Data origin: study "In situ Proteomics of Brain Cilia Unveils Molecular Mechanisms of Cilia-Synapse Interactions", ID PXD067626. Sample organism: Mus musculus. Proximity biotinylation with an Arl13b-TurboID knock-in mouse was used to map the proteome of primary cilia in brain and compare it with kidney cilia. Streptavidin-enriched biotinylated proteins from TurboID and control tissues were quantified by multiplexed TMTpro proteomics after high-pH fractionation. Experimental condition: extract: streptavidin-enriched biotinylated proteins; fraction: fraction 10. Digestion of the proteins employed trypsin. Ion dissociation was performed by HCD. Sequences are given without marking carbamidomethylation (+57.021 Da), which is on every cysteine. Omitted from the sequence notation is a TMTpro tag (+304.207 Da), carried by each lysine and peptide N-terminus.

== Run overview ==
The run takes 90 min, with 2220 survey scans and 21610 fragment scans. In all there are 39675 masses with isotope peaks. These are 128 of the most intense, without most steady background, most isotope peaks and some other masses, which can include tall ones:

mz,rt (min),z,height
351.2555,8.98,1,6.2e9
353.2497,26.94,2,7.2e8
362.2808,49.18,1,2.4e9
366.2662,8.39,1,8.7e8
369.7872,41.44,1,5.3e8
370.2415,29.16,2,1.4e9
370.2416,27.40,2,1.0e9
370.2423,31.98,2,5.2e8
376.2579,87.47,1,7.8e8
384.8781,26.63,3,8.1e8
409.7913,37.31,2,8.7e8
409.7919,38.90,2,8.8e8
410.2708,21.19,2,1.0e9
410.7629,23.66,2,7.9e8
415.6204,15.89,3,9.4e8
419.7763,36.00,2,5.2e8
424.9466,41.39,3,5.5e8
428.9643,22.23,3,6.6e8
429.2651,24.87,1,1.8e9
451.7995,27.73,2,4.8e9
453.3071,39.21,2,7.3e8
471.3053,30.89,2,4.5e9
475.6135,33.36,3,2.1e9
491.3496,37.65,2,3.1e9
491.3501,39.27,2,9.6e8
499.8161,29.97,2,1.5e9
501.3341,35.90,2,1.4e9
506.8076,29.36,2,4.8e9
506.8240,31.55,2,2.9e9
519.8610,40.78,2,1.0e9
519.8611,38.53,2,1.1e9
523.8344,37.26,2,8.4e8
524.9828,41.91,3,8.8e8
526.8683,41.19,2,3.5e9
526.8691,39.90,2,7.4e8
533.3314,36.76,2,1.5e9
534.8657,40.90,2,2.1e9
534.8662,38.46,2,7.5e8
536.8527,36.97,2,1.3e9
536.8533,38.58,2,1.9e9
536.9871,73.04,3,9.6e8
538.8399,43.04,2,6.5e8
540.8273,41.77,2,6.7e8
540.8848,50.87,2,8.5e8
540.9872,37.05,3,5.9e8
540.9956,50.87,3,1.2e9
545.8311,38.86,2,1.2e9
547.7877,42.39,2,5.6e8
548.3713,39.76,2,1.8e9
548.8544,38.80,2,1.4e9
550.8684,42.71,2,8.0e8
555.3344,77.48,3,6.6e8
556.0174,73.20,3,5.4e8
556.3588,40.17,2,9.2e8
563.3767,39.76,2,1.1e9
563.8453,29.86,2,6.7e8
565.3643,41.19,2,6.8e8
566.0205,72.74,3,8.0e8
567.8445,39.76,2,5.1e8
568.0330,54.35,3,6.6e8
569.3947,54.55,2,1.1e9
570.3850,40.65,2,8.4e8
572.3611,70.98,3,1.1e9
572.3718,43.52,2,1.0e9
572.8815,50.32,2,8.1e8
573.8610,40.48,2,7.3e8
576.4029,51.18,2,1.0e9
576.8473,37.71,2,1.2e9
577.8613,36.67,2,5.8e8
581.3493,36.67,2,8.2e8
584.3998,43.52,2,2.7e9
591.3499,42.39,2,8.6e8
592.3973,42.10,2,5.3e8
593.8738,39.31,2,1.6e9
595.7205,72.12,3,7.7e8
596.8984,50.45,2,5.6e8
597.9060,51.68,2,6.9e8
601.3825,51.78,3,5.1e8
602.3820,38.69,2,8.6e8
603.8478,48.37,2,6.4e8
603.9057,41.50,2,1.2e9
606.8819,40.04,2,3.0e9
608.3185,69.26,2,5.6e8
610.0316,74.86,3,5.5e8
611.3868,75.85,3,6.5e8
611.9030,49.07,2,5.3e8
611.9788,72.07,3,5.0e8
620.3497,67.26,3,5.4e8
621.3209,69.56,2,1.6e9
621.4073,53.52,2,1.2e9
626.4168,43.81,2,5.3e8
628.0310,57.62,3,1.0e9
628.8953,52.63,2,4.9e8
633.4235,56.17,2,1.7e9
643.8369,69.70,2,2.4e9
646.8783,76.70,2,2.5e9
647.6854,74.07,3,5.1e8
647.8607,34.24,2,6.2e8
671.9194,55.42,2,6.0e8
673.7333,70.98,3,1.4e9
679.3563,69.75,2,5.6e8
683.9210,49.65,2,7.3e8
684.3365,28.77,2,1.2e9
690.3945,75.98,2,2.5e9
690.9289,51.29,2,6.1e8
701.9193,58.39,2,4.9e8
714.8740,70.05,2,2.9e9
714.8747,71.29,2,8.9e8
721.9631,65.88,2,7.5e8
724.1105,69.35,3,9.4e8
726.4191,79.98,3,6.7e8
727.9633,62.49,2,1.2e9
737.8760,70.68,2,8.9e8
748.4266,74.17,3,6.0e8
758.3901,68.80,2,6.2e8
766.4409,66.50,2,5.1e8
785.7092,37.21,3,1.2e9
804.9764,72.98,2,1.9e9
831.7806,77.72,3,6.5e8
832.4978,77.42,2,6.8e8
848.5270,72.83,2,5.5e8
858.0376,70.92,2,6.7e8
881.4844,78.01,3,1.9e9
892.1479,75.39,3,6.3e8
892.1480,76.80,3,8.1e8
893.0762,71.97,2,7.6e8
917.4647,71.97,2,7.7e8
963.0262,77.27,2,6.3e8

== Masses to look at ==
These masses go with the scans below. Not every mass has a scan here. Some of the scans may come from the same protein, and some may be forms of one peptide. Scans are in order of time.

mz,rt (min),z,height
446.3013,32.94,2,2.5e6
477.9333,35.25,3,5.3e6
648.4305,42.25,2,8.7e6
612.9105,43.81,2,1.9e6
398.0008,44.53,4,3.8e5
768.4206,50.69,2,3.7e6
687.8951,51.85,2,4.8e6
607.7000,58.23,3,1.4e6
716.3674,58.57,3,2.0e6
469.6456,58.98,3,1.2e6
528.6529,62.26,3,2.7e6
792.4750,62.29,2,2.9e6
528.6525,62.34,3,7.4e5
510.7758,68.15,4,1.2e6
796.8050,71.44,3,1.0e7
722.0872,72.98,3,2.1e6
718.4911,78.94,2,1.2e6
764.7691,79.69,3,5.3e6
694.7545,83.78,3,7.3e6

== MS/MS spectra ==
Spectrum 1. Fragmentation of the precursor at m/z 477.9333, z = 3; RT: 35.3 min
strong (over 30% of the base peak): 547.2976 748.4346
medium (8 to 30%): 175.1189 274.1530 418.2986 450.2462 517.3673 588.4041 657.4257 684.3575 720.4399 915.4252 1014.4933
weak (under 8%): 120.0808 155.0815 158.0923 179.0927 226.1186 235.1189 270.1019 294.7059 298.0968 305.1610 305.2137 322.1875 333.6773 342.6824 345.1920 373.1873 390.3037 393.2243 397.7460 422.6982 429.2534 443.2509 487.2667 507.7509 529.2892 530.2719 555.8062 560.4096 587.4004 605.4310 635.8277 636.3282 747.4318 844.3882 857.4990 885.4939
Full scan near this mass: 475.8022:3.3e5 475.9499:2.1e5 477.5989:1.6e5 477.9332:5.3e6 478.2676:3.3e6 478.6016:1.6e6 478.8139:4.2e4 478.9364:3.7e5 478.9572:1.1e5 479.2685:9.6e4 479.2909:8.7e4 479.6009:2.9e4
Possible peptides:
1. LVACHPGAFR (99%)
Protein: RasGAP-activating-like protein 1 (Rasal1, Q9Z268)
Peaks accounted for: 175.1189 y1 +R, 322.1875 y2 +F, 393.2243 y3 +A, 450.2462 y4 +G, 547.2976 y5 +P, 274.1530 y5(2+), 684.3575 y6 +H, 342.6824 y6(2+), 844.3882 y7 +C, 422.6982 y7(2+), 915.4252 y8 +A, 1014.4933 y9 +V, 507.7509 y9(2+), 418.2986 b1 +L, 517.3673 b2 +V, 588.4041 b3 +A, 748.4346 b4 +C, 885.4939 b5 +H, 443.2509 b5(2+), 555.8062 b8(2+) +PGA, 158.0923 y1-NH3, 305.1610 y2-NH3, 530.2719 y5-NH3, 390.3037 a1, 560.4096 a3, 720.4399 a4, 857.4990 a5, 155.0815 int(PG), 226.1186 int(PGA), 235.1189 int(HP), 270.1019 int(CH-CO), 298.0968 int(CH), 373.1873 int(PGAF), 120.0808 imm F, 305.2137 whole tag

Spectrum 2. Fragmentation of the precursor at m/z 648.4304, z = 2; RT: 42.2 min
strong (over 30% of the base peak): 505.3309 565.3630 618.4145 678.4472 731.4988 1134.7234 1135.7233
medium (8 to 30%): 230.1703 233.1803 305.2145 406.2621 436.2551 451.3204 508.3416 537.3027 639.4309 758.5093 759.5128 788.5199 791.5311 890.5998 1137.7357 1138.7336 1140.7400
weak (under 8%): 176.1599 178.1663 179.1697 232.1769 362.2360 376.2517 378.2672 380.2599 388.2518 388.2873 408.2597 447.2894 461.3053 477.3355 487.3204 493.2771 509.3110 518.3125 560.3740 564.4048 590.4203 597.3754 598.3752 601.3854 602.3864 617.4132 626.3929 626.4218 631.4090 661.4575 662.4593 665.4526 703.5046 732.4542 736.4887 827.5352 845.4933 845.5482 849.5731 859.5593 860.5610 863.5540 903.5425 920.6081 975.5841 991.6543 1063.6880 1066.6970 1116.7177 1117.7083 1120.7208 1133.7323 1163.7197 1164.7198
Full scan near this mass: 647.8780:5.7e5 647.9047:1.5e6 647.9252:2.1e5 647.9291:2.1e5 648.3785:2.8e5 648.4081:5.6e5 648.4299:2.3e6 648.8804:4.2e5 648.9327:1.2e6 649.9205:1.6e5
Possible peptides:
1. TVIIGGK (95%)
Protein: Glycogen phosphorylase, liver form (Pygl, Q9ET01) (or a close relative)
Peaks accounted for: 451.3204 y1 +K, 508.3416 y2 +G, 565.3630 y3 +G, 678.4472 y4 +I, 791.5311 y5 +I, 890.5998 y6 +V, 406.2621 b1 +T, 505.3309 b2 +V, 618.4145 b3 +I, 731.4988 b4 +I, 788.5199 b5 +G, 845.5482 b6 +G, 487.3204 b2-H2O, 827.5352 b6-H2O, 378.2672 a1, 477.3355 a2, 590.4203 a3, 703.5046 a4, 639.4309 precursor-H2O(2+), 305.2145 whole tag

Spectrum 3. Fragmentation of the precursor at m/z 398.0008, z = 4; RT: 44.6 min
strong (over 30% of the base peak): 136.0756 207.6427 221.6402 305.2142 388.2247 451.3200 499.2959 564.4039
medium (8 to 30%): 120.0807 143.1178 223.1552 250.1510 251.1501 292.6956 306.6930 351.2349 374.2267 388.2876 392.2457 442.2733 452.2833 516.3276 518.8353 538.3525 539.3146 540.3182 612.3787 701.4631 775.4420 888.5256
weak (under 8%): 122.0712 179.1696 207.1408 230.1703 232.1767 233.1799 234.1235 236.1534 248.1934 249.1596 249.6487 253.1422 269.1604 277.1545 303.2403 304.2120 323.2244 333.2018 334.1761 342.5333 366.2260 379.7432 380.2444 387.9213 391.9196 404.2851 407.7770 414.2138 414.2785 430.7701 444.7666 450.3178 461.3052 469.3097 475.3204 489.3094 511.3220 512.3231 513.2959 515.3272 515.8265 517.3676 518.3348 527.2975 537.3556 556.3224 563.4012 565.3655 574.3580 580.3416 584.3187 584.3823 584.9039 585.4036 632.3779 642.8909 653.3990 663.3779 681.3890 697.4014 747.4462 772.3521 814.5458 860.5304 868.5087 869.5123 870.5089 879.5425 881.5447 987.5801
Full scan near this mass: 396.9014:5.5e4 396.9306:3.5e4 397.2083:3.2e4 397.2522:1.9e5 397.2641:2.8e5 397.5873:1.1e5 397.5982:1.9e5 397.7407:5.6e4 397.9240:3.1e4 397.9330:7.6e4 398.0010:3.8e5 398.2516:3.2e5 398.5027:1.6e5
Possible peptides:
1. HGIYLHLK (99%)
Protein: Cytochrome P450 4X1 (Cyp4x1, Q6A152)
Peaks accounted for: 451.3200 y1 +K, 564.4039 y2 +L, 701.4631 y3 +H, 351.2349 y3(2+), 814.5458 y4 +L, 407.7770 y4(2+), 489.3094 y5(2+) +Y, 574.3580 y7(2+) +GI, 442.2733 b1 +H, 221.6402 b1(2+), 499.2959 b2 +G, 250.1510 b2(2+), 612.3787 b3 +I, 306.6930 b3(2+), 775.4420 b4 +Y, 388.2247 b4(2+), 888.5256 b5 +L, 444.7666 b5(2+), 513.2959 b6(2+) +H, 342.5333 b6(3+), 870.5089 b5-H2O, 414.2785 a1, 584.3823 a3, 747.4462 a4, 860.5304 a5, 223.1552 int(LH-CO), 249.1596 int(IY-CO), 251.1501 int(LH), 277.1545 int(IY), 334.1761 int(GIY), 414.2138 int(YLH), 527.2975 int(IYLH), 136.0756 imm Y, 305.2142 whole tag

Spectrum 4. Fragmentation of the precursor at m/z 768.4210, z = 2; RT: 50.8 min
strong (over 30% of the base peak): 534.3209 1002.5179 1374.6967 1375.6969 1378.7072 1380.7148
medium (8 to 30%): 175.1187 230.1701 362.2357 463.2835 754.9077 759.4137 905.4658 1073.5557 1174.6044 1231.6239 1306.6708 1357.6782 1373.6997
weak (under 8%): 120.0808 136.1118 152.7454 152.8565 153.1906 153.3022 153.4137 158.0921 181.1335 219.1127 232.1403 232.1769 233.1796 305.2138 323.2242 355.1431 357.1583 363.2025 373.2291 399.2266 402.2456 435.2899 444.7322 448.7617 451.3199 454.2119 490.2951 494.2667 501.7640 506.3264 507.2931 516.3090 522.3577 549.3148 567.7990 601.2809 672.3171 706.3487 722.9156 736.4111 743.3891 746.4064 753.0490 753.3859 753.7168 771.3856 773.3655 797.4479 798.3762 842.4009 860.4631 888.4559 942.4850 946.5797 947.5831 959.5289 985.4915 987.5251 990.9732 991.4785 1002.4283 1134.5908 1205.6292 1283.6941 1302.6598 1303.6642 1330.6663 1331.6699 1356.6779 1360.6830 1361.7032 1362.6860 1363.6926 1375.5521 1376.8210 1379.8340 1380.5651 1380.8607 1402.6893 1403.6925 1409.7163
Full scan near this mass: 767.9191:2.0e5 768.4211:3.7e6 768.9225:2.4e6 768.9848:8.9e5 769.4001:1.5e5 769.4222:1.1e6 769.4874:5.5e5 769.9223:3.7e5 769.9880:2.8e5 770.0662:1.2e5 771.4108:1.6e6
Possible peptides:
1. GTAPPCVFAVGR (99%)
Protein: Phosphatidylinositol 3,4,5-trisphosphate-dependent Rac exchanger 1 protein (Prex1, Q69ZK0)
Peaks accounted for: 175.1187 y1 +R, 232.1403 y2 +G, 402.2456 y4 +AV, 549.3148 y5 +F, 905.4658 y8 +PCV, 1002.5179 y9 +P, 501.7640 y9(2+), 1073.5557 y10 +A, 1174.6044 y11 +T, 362.2357 b1 +G, 463.2835 b2 +T, 534.3209 b3 +A, 888.4559 b6 +PPC, 987.5251 b7 +V, 1134.5908 b8 +F, 1205.6292 b9 +A, 158.0921 y1-NH3, 985.4915 y9-NH3, 516.3090 b3-H2O, 435.2899 a2, 506.3264 a3, 860.4631 a6, 959.5289 a7, 759.4137 precursor-H2O(2+), 355.1431 int(PPC), 357.1583 int(PCV), 454.2119 int(PPCV), 601.2809 int(PPCVF), 672.3171 int(PPCVFA), 120.0808 imm F, 305.2138 whole tag

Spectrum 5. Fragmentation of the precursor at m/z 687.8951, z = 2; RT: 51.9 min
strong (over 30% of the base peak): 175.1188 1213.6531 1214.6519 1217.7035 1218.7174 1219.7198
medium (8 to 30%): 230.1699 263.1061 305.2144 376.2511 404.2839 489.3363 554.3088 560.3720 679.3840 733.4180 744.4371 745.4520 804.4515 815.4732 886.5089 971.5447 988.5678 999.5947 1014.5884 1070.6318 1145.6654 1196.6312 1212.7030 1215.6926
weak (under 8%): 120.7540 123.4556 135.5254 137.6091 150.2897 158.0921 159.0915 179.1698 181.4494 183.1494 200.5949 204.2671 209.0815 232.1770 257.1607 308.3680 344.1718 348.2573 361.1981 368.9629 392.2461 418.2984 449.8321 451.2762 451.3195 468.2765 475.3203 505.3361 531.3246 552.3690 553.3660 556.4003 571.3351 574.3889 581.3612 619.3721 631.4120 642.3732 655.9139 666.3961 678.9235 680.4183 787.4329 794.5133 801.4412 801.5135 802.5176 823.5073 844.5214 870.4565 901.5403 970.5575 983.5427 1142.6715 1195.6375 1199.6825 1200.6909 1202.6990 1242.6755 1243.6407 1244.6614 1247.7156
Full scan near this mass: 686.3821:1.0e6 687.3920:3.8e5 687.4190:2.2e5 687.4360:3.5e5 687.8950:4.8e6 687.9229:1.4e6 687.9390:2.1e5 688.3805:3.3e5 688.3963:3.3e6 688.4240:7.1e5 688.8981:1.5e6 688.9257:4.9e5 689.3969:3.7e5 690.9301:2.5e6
Possible peptides:
1. SLNNAPLWR (99%)
Protein: Zinc finger ZZ-type and EF-hand domain-containing protein 1 (Zzef1, Q5SSH7)
Peaks accounted for: 175.1188 y1 +R, 361.1981 y2 +W, 571.3351 y4 +PL, 642.3732 y5 +A, 870.4565 y7 +NN, 983.5427 y8 +L, 392.2461 b1 +S, 619.3721 b3 +LN, 733.4180 b4 +N, 804.4515 b5 +A, 1014.5884 b7 +PL, 158.0921 y1-NH3, 344.1718 y2-NH3, 554.3088 y4-NH3, 787.4329 b5-NH3, 679.3840 precursor-NH3(2+), 159.0915 imm W, 305.2144 whole tag

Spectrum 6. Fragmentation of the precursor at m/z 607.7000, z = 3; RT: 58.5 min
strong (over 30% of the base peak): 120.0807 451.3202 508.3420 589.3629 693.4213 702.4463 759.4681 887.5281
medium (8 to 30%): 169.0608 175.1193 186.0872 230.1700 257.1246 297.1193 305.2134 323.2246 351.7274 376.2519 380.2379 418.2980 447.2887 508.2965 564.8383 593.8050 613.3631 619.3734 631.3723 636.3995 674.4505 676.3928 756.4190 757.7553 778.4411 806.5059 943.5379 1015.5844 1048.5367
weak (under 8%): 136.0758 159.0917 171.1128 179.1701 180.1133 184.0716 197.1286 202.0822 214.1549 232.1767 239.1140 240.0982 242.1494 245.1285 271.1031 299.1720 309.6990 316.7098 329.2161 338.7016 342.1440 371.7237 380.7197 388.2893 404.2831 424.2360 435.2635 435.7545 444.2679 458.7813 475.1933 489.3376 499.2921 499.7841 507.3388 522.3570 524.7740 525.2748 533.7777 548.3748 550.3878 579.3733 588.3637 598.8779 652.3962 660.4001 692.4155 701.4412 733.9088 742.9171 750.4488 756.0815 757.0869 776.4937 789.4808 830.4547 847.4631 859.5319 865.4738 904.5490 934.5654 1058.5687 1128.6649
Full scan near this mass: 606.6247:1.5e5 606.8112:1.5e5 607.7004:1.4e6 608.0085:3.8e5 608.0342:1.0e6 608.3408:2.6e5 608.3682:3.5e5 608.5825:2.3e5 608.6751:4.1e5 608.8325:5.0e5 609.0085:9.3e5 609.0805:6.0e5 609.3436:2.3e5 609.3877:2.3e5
Possible peptides:
1. IGNLGQQLGQGK (99%)
Protein: RasGAP-activating-like protein 1 (Rasal1, Q9Z268)
Peaks accounted for: 451.3202 y1 +K, 508.3420 y2 +G, 636.3995 y3 +Q, 693.4213 y4 +G, 806.5059 y5 +L, 934.5654 y6 +Q, 418.2980 b1 +I, 589.3629 b3 +GN, 702.4463 b4 +L, 759.4681 b5 +G, 887.5281 b6 +Q, 1015.5844 b7 +Q, 1128.6649 b8 +L, 619.3734 y3-NH3, 676.3928 y4-NH3, 338.7016 y4-NH3(2+), 789.4808 y5-NH3, 674.4505 a4, 859.5319 a6, 171.1128 int(LG), 186.0872 int(GQ), 214.1549 int(QL-CO), 242.1494 int(QL), 257.1246 int(QQ), 299.1720 int(LGQ), 305.2134 whole tag

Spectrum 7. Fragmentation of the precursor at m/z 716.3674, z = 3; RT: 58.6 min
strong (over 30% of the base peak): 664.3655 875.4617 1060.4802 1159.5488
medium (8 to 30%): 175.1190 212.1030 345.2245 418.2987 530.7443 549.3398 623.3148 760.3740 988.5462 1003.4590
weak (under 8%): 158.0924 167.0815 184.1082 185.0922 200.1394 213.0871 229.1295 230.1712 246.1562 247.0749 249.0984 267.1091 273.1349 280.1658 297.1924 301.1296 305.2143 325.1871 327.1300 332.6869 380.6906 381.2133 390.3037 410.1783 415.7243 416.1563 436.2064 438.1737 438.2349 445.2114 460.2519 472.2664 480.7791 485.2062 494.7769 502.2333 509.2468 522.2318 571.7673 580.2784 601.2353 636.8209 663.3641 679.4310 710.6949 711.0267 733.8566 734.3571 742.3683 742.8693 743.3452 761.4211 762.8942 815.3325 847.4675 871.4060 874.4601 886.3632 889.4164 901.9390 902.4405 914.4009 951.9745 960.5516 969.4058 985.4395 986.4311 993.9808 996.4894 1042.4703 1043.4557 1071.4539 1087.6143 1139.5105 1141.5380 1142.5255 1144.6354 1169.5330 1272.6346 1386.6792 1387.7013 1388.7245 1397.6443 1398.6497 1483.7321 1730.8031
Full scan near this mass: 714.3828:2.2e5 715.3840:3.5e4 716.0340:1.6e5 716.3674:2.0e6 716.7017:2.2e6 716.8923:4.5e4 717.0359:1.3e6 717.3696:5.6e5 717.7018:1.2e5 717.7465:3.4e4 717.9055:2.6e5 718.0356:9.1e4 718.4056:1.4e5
Possible peptides:
1. IMDPNIVGNEHYDVAR (99%)
Protein: ATP synthase F(1) complex catalytic subunit beta, mitochondrial (Atp5f1b, P56480)
Peaks accounted for: 175.1190 y1 +R, 246.1562 y2 +A, 345.2245 y3 +V, 460.2519 y4 +D, 623.3148 y5 +Y, 760.3740 y6 +H, 380.6906 y6(2+), 889.4164 y7 +E, 445.2114 y7(2+), 1003.4590 y8 +N, 502.2333 y8(2+), 1060.4802 y9 +G, 530.7443 y9(2+), 1159.5488 y10 +V, 580.2784 y10(2+), 1272.6346 y11 +I, 636.8209 y11(2+), 1386.6792 y12 +N, 1483.7321 y13 +P, 742.3683 y13(2+), 418.2987 b1 +I, 549.3398 b2 +M, 664.3655 b3 +D, 761.4211 b4 +P, 875.4617 b5 +N, 988.5462 b6 +I, 1087.6143 b7 +V, 1144.6354 b8 +G, 762.8942 b11(2+) +NEH, 901.9390 b13(2+) +YD, 158.0924 y1-NH3, 229.1295 y2-NH3, 743.3452 y6-NH3, 871.4060 y7-H2O, 436.2064 y7-H2O(2+), 986.4311 y8-NH3, 1042.4703 y9-H2O, 1043.4557 y9-NH3, 522.2318 y9-NH3(2+), 1141.5380 y10-H2O, 1142.5255 y10-NH3, 571.7673 y10-NH3(2+), 733.8566 y13-NH3(2+), 390.3037 a1, 847.4675 a5, 960.5516 a6, 710.6949 precursor-NH3(3+), 184.1082 int(PN-CO), 185.0922 int(DP-CO), 212.1030 int(PN), 213.0871 int(DP), 247.0749 int(MD), 249.0984 int(EH-H2O), 267.1091 int(EH), 273.1349 int(HY-CO), 301.1296 int(HY), 325.1871 int(PNI), 327.1300 int(DPN), 416.1563 int(HYD), 438.1737 int(GNEH), 305.2143 whole tag, 711.0267 precursor-NH3(3+) iso1, 734.3571 y13-NH3(2+) iso1, 742.8693 y13(2+) iso1, 902.4405 b13(2+) iso1

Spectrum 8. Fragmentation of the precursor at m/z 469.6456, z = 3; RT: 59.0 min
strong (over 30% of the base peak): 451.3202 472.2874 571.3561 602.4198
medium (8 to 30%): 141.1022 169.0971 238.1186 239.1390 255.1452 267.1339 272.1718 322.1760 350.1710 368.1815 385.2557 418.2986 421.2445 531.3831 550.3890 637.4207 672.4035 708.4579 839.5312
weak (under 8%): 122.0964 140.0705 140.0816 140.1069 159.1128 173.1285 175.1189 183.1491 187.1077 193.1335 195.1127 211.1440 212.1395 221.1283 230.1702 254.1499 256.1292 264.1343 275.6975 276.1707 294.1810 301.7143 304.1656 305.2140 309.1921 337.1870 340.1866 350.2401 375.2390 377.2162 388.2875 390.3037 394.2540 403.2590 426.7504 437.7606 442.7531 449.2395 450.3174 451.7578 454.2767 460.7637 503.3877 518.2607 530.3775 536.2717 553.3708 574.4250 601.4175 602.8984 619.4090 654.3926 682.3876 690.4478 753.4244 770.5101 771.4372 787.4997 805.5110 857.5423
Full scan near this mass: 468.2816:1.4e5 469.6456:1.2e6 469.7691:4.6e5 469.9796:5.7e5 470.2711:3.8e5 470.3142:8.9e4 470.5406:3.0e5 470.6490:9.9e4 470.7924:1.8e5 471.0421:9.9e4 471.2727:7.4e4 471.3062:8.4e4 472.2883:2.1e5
Possible peptides:
1. LLAPASVK (99%)
Protein: Phosphatidylinositol 3,4,5-trisphosphate-dependent Rac exchanger 1 protein (Prex1, Q69ZK0)
Peaks accounted for: 451.3202 y1 +K, 550.3890 y2 +V, 275.6975 y2(2+), 637.4207 y3 +S, 708.4579 y4 +A, 805.5110 y5 +P, 403.2590 y5(2+), 418.2986 b1 +L, 531.3831 b2 +L, 602.4198 b3 +A, 770.5101 b5 +PA, 857.5423 b6 +S, 619.4090 y3-H2O, 690.4478 y4-H2O, 787.4997 y5-H2O, 394.2540 y5-H2O(2+), 839.5312 b6-H2O, 390.3037 a1, 503.3877 a2, 574.4250 a3, 238.1186 int(PAS-H2O), 256.1292 int(PAS), 305.2140 whole tag

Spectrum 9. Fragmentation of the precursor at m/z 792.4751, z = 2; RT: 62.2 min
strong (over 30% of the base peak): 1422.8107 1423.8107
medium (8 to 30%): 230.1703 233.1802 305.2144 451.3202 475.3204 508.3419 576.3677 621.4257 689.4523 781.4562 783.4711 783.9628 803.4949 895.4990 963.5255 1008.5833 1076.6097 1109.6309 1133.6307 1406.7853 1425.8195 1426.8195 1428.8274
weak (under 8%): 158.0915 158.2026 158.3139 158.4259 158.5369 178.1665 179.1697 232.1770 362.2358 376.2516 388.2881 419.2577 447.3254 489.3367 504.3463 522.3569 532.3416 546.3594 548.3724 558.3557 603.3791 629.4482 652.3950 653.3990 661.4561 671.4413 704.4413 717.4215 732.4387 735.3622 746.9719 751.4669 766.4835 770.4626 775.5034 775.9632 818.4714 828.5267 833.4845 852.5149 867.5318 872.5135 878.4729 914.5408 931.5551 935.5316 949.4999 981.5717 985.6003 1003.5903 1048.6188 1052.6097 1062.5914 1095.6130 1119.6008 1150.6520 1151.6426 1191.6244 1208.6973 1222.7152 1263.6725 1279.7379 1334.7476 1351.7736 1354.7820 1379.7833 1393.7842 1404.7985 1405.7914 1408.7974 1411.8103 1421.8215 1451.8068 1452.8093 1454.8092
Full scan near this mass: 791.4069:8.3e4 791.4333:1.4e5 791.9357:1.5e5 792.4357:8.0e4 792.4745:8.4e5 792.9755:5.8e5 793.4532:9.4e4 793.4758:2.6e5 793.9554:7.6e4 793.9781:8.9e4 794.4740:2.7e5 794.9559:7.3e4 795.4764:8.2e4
Possible peptides:
1. GLTLNCLGK (98%)
Protein: N-alpha-acetyltransferase 15, NatA auxiliary subunit (Naa15, Q80UM3)
Peaks accounted for: 451.3202 y1 +K, 508.3419 y2 +G, 621.4257 y3 +L, 781.4562 y4 +C, 895.4990 y5 +N, 1008.5833 y6 +L, 1109.6309 y7 +T, 1222.7152 y8 +L, 362.2358 b1 +G, 475.3204 b2 +L, 576.3677 b3 +T, 689.4523 b4 +L, 803.4949 b5 +N, 963.5255 b6 +C, 1076.6097 b7 +L, 1133.6307 b8 +G, 878.4729 y5-NH3, 558.3557 b3-H2O, 671.4413 b4-H2O, 447.3254 a2, 548.3724 a3, 661.4561 a4, 775.5034 a5, 935.5316 a6, 1048.6188 a7, 783.4711 precursor-H2O(2+), 783.9628 precursor-NH3(2+), 305.2144 whole tag

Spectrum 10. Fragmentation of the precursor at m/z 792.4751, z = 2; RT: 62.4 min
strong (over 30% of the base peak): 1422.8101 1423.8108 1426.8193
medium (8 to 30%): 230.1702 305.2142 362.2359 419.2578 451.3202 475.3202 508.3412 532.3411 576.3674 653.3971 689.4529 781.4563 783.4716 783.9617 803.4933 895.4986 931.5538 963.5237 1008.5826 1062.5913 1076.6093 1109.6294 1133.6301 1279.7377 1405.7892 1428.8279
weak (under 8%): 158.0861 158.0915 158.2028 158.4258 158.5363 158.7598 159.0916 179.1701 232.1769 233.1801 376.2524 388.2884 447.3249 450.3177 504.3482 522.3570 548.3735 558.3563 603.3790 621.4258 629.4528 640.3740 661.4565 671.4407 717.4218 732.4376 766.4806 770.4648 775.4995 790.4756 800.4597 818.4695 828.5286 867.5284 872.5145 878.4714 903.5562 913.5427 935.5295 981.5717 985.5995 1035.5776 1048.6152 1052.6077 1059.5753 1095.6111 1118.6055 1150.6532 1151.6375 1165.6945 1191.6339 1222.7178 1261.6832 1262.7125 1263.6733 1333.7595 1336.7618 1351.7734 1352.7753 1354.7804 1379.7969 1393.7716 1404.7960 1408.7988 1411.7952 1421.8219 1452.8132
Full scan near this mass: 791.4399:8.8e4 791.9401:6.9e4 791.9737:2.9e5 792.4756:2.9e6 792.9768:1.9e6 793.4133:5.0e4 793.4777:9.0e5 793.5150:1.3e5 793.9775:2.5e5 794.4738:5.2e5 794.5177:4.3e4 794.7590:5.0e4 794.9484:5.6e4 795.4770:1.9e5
The same precursor as scan 9 and at about the same time. The peaks in common include scan 9's y1, y2, y3, y4, y5, y6, y7 and y8.
Possible peptides:
1. GLTLNCLGK (99%)
Protein: N-alpha-acetyltransferase 15, NatA auxiliary subunit (Naa15, Q80UM3)
Peaks accounted for: 451.3202 y1 +K, 508.3412 y2 +G, 621.4258 y3 +L, 781.4563 y4 +C, 895.4986 y5 +N, 1008.5826 y6 +L, 1109.6294 y7 +T, 1222.7178 y8 +L, 362.2359 b1 +G, 475.3202 b2 +L, 576.3674 b3 +T, 689.4529 b4 +L, 803.4933 b5 +N, 963.5237 b6 +C, 1076.6093 b7 +L, 1133.6301 b8 +G, 878.4714 y5-NH3, 558.3563 b3-H2O, 671.4407 b4-H2O, 1059.5753 b7-NH3, 447.3249 a2, 548.3735 a3, 661.4565 a4, 775.4995 a5, 935.5295 a6, 1048.6152 a7, 783.4716 precursor-H2O(2+), 783.9617 precursor-NH3(2+), 305.2142 whole tag

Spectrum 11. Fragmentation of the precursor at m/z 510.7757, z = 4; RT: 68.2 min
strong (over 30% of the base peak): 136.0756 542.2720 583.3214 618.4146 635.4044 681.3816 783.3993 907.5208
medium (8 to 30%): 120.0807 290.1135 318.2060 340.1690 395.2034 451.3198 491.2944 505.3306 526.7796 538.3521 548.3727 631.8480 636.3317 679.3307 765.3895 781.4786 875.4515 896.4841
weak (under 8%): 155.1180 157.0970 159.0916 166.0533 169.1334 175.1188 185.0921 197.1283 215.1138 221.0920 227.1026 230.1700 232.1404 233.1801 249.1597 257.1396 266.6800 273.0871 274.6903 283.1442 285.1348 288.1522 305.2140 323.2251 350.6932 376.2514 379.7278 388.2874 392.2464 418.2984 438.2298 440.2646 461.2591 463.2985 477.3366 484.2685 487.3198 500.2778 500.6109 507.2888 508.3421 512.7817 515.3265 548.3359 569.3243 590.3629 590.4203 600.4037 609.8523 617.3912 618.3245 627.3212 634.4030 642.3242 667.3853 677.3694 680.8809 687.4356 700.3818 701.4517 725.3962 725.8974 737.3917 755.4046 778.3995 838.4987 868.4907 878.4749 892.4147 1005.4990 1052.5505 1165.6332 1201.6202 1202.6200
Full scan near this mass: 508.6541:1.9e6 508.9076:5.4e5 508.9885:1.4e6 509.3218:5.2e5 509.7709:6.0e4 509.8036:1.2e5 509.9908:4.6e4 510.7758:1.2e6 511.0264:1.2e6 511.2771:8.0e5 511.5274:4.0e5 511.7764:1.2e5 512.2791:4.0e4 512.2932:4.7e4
Possible peptides: unidentified

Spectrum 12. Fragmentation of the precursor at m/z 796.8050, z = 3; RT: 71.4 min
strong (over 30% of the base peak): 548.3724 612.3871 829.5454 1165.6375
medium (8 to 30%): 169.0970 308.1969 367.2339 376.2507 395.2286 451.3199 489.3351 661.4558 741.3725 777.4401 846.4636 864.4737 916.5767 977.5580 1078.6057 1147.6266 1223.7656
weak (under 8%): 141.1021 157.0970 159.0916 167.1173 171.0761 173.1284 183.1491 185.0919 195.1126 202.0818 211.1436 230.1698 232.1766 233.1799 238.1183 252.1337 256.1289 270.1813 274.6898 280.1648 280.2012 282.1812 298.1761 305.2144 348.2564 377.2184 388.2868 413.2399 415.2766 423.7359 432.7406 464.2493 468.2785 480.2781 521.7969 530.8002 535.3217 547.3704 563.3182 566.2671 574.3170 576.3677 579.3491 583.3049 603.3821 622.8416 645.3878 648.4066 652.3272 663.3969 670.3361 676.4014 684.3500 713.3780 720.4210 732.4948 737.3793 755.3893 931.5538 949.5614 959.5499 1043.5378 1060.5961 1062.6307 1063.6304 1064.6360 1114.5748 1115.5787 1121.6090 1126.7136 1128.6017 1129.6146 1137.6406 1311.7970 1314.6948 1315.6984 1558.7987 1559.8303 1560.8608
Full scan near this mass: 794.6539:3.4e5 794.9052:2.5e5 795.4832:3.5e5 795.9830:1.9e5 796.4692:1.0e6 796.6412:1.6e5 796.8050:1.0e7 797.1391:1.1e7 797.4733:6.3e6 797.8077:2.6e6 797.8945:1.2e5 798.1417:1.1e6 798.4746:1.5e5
Possible peptides:
1. ALSSGGSITSPPLSPALPK (99%)
Protein: GRB10-interacting GYF protein 2 (Gigyf2, Q6Y7W8)
Peaks accounted for: 451.3199 y1 +K, 548.3724 y2 +P, 274.6898 y2(2+), 661.4558 y3 +L, 732.4948 y4 +A, 829.5454 y5 +P, 415.2766 y5(2+), 916.5767 y6 +S, 1126.7136 y8 +PL, 1223.7656 y9 +P, 612.3871 y9(2+), 376.2507 b1 +A, 489.3351 b2 +L, 576.3677 b3 +S, 663.3969 b4 +S, 720.4210 b5 +G, 777.4401 b6 +G, 864.4737 b7 +S, 977.5580 b8 +I, 1078.6057 b9 +T, 1165.6375 b10 +S, 603.3821 y9-H2O(2+), 645.3878 b4-H2O, 846.4636 b7-H2O, 959.5499 b8-H2O, 1060.5961 b9-H2O, 1147.6266 b10-H2O, 348.2564 a1, 949.5614 a8, 1137.6406 a10, 141.1021 int(PA-CO), 157.0970 int(SP-CO), 167.1173 int(PP-CO), 169.0970 int(PA), 183.1491 int(PL-CO), 185.0919 int(SP), 195.1126 int(PP), 202.0818 int(SGG), 211.1436 int(PL), 238.1183 int(SPA-H2O), 256.1289 int(SPA), 280.1648 int(PLS-H2O), 282.1812 int(PAL), 298.1761 int(PLS), 308.1969 int(PPL), 395.2286 int(SPPL), 563.3182 int(PPLSPA), 579.3491 int(PLSPAL), 305.2144 whole tag

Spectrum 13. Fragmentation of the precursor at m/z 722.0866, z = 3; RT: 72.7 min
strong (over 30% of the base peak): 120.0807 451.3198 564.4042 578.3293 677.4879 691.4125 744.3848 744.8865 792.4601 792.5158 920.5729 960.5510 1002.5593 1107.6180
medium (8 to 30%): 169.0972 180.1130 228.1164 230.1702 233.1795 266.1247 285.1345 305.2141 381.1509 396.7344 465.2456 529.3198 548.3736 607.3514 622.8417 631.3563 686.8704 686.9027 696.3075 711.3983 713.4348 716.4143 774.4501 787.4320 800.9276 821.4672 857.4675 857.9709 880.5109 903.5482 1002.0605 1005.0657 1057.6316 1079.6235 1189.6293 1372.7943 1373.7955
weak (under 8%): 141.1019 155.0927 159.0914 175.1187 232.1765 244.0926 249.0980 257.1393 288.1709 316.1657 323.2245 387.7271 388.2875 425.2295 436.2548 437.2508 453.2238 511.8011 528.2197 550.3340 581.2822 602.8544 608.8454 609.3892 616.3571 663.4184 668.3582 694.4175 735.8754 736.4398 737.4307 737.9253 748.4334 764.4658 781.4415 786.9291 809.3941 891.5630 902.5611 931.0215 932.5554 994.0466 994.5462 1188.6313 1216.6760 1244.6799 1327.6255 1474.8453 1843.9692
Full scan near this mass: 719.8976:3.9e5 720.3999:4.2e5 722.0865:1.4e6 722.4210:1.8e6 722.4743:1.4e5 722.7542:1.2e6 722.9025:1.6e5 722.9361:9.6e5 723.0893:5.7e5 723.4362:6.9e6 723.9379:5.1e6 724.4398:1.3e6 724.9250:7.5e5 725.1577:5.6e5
Possible peptides:
1. CLLTPAFHQDILK (99%)
Protein: Cytochrome P450 4X1 (Cyp4x1, Q6A152)
Peaks accounted for: 451.3198 y1 +K, 564.4042 y2 +L, 677.4879 y3 +I, 792.5158 y4 +D, 920.5729 y5 +Q, 1057.6316 y6 +H, 529.3198 y6(2+), 602.8544 y7(2+) +F, 1372.7943 y9 +PA, 686.9027 y9(2+), 465.2456 b1 +C, 578.3293 b2 +L, 691.4125 b3 +L, 792.4601 b4 +T, 960.5510 b6 +PA, 1107.6180 b7 +F, 1244.6799 b8 +H, 622.8417 b8(2+), 686.8704 b9(2+) +Q, 744.3848 b10(2+) +D, 800.9276 b11(2+) +I, 857.4675 b12(2+) +L, 902.5611 y5-H2O, 903.5482 y5-NH3, 774.4501 b4-H2O, 735.8754 b10-NH3(2+), 437.2508 a1, 550.3340 a2, 663.4184 a3, 764.4658 a4, 932.5554 a6, 1079.6235 a7, 1216.6760 a8, 716.4143 precursor-NH3(3+), 141.1019 int(PA-CO), 169.0972 int(PA), 244.0926 int(QD), 257.1393 int(FH-CO), 266.1247 int(HQ), 285.1345 int(FH), 316.1657 int(PAF), 381.1509 int(HQD), 453.2238 int(PAFH), 528.2197 int(FHQD), 581.2822 int(PAFHQ), 696.3075 int(PAFHQD), 120.0807 imm F, 305.2141 whole tag, 744.8865 b10(2+) iso1, 857.9709 b12(2+) iso1, 1373.7955 y9 iso1

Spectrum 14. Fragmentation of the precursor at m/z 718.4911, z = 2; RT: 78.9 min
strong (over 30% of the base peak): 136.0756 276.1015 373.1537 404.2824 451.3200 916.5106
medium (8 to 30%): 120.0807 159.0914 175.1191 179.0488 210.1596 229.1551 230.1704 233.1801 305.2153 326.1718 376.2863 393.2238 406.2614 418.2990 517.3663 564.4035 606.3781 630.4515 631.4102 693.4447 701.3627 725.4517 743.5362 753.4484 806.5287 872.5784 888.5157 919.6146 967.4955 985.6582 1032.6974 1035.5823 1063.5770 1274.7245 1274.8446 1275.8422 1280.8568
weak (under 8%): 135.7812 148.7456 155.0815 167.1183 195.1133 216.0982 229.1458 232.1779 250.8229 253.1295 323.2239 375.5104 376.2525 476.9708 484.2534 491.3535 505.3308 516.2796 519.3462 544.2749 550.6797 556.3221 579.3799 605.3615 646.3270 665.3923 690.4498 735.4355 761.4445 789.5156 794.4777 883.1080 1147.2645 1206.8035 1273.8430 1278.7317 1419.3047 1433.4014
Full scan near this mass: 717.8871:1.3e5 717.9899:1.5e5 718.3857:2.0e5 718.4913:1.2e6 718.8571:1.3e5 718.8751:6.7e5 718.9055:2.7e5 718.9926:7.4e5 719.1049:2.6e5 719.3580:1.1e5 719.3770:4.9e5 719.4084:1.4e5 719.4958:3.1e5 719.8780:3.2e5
Possible peptides:
1. VLLLELK (99%)
Protein: Protein phosphatase 1 regulatory inhibitor subunit 16B (Ppp1r16b, Q8VHQ3)
Peaks accounted for: 451.3200 y1 +K, 564.4035 y2 +L, 693.4447 y3 +E, 806.5287 y4 +L, 919.6146 y5 +L, 1032.6974 y6 +L, 404.2824 b1 +V, 517.3663 b2 +L, 630.4515 b3 +L, 743.5362 b4 +L, 872.5784 b5 +E, 985.6582 b6 +L, 376.2863 a1, 305.2153 whole tag

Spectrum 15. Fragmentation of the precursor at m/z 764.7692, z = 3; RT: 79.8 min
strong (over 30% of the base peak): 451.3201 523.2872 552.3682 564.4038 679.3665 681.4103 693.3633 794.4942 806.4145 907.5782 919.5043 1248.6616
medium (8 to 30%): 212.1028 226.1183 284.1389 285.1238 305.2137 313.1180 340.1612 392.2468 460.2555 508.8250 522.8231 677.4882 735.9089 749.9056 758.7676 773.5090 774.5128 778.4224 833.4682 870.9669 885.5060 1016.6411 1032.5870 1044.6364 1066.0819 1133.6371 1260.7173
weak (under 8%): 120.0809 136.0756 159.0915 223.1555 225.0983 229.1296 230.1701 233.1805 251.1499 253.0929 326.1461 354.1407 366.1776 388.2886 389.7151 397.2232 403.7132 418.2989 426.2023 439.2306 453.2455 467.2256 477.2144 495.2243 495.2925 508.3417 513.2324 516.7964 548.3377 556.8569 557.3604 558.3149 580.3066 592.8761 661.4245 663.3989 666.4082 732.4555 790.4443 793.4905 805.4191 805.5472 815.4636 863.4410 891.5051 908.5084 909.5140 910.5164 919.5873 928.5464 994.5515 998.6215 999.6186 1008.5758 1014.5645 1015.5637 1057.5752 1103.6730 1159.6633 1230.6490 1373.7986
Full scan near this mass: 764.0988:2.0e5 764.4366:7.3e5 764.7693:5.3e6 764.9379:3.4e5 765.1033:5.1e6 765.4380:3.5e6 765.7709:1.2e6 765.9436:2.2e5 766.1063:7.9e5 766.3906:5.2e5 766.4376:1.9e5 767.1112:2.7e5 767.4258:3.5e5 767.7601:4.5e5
Possible peptides:
1. SMPWILTDHILETK (99%)
Protein: Cytoplasmic FMR1-interacting protein 2 (Cyfip2, Q5SQX6) (or a close relative)
Peaks accounted for: 451.3201 y1 +K, 552.3682 y2 +T, 681.4103 y3 +E, 794.4942 y4 +L, 907.5782 y5 +I, 1044.6364 y6 +H, 522.8231 y6(2+), 1159.6633 y7 +D, 1260.7173 y8 +T, 1373.7986 y9 +L, 885.5060 y12(2+) +PWI, 392.2468 b1 +S, 523.2872 b2 +M, 806.4145 b4 +PW, 919.5043 b5 +I, 1032.5870 b6 +L, 1133.6371 b7 +T, 1248.6616 b8 +D, 693.3633 b9(2+) +H, 749.9056 b10(2+) +I, 870.9669 b12(2+) +LE, 663.3989 y3-H2O, 1230.6490 b8-H2O, 495.2925 a2, 778.4224 a4, 891.5051 a5, 758.7676 precursor-H2O(3+), 223.1555 int(HI-CO), 225.0983 int(DH-CO), 251.1499 int(HI), 253.0929 int(DH), 284.1389 int(PW), 354.1407 int(TDH), 366.1776 int(DHI), 397.2232 int(PWI), 467.2256 int(LTDH), 159.0915 imm W, 305.2137 whole tag

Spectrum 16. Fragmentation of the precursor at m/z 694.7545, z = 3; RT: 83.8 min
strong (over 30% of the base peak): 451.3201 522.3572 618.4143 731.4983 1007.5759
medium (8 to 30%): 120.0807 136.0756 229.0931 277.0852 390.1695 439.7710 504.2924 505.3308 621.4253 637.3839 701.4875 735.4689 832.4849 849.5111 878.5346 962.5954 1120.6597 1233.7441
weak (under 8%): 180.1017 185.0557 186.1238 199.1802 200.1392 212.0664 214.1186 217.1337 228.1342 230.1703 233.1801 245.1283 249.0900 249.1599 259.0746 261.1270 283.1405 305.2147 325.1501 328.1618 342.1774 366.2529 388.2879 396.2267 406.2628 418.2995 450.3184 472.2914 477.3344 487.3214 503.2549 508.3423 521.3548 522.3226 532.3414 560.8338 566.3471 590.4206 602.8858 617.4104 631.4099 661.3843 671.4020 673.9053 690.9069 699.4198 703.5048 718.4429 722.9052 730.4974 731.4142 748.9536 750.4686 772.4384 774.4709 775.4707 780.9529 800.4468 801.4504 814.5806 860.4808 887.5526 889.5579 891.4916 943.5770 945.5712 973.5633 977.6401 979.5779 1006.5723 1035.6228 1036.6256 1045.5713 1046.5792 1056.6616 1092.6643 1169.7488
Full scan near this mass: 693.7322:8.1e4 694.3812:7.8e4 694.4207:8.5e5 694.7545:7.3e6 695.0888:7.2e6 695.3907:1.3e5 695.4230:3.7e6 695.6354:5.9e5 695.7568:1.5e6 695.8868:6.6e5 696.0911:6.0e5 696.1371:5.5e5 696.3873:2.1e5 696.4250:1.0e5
Possible peptides:
1. TVLIM[Oxidation]ELINNVAK (99%)
Protein: ATP synthase F(1) complex catalytic subunit beta, mitochondrial (Atp5f1b, P56480)
Peaks accounted for: 451.3201 y1 +K, 522.3572 y2 +A, 621.4253 y3 +V, 735.4689 y4 +N, 849.5111 y5 +N, 962.5954 y6 +I, 406.2628 b1 +T, 505.3308 b2 +V, 618.4143 b3 +L, 731.4983 b4 +I, 878.5346 b5 +M[Oxidation], 1007.5759 b6 +E, 1120.6597 b7 +L, 1233.7441 b8 +I, 718.4429 y4-NH3, 832.4849 y5-NH3, 945.5712 y6-NH3, 780.9529 y11-NH3(2+), 487.3214 b2-H2O, 943.5770 b6-CH4SO, 1056.6616 b7-CH4SO, 1169.7488 b8-CH4SO, 477.3344 a2, 590.4206 a3, 703.5048 a4, 979.5779 a6, 1092.6643 a7, 186.1238 int(NV-CO), 200.1392 int(IN-CO), 214.1186 int(NV), 228.1342 int(IN), 229.0931 int(NN), 249.0900 int(M[Oxidation]E-CO), 259.0746 int(M[Oxidation]E-H2O), 261.1270 int(IM[Oxidation]), 277.0852 int(M[Oxidation]E), 328.1618 int(NNV), 342.1774 int(INN), 390.1695 int(IM[Oxidation]E), 503.2549 int(LIM[Oxidation]E), 305.2147 whole tag

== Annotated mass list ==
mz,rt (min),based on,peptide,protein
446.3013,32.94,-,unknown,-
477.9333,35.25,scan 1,LVACHPGAFR,Rasal1
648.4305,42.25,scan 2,TVIIGGK,Pygl (or a close relative)
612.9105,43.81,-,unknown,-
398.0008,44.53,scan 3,HGIYLHLK,Cyp4x1
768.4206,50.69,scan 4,GTAPPCVFAVGR,Prex1
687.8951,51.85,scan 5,SLNNAPLWR,Zzef1
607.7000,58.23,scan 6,IGNLGQQLGQGK,Rasal1
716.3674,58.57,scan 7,IMDPNIVGNEHYDVAR,Atp5f1b
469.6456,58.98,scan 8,LLAPASVK,Prex1
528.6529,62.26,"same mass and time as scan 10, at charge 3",GLTLNCLGK,Naa15
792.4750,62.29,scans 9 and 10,GLTLNCLGK,Naa15
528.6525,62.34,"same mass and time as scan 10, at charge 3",GLTLNCLGK,Naa15
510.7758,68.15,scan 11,unknown,-
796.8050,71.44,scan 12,ALSSGGSITSPPLSPALPK,Gigyf2
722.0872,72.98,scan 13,CLLTPAFHQDILK,Cyp4x1
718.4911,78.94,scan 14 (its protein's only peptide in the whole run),VLLLELK,Ppp1r16b (rests on one peptide)
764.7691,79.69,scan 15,SMPWILTDHILETK,Cyfip2 (or a close relative)
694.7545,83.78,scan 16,TVLIM[Oxidation]ELINNVAK,Atp5f1b

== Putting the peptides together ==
- Scans 1 and 6: 2 peptides of RasGAP-activating-like protein 1 (Rasal1, Q9Z268). These scans cover residues 508-519 and 678-687 of its 799 residues.
- Scans 3 and 13: 2 peptides of Cytochrome P450 4X1 (Cyp4x1, Q6A152). These scans cover residues 138-150 and 495-502 of its 507 residues.
- Scans 4 and 8: 2 peptides of Phosphatidylinositol 3,4,5-trisphosphate-dependent Rac exchanger 1 protein (Prex1, Q69ZK0). These scans cover residues 720-731 and 1374-1381 of its 1650 residues.
- Scans 7 and 16: 2 peptides of ATP synthase F(1) complex catalytic subunit beta, mitochondrial (Atp5f1b, P56480). These scans cover residues 213-225 and 407-422 of its 529 residues.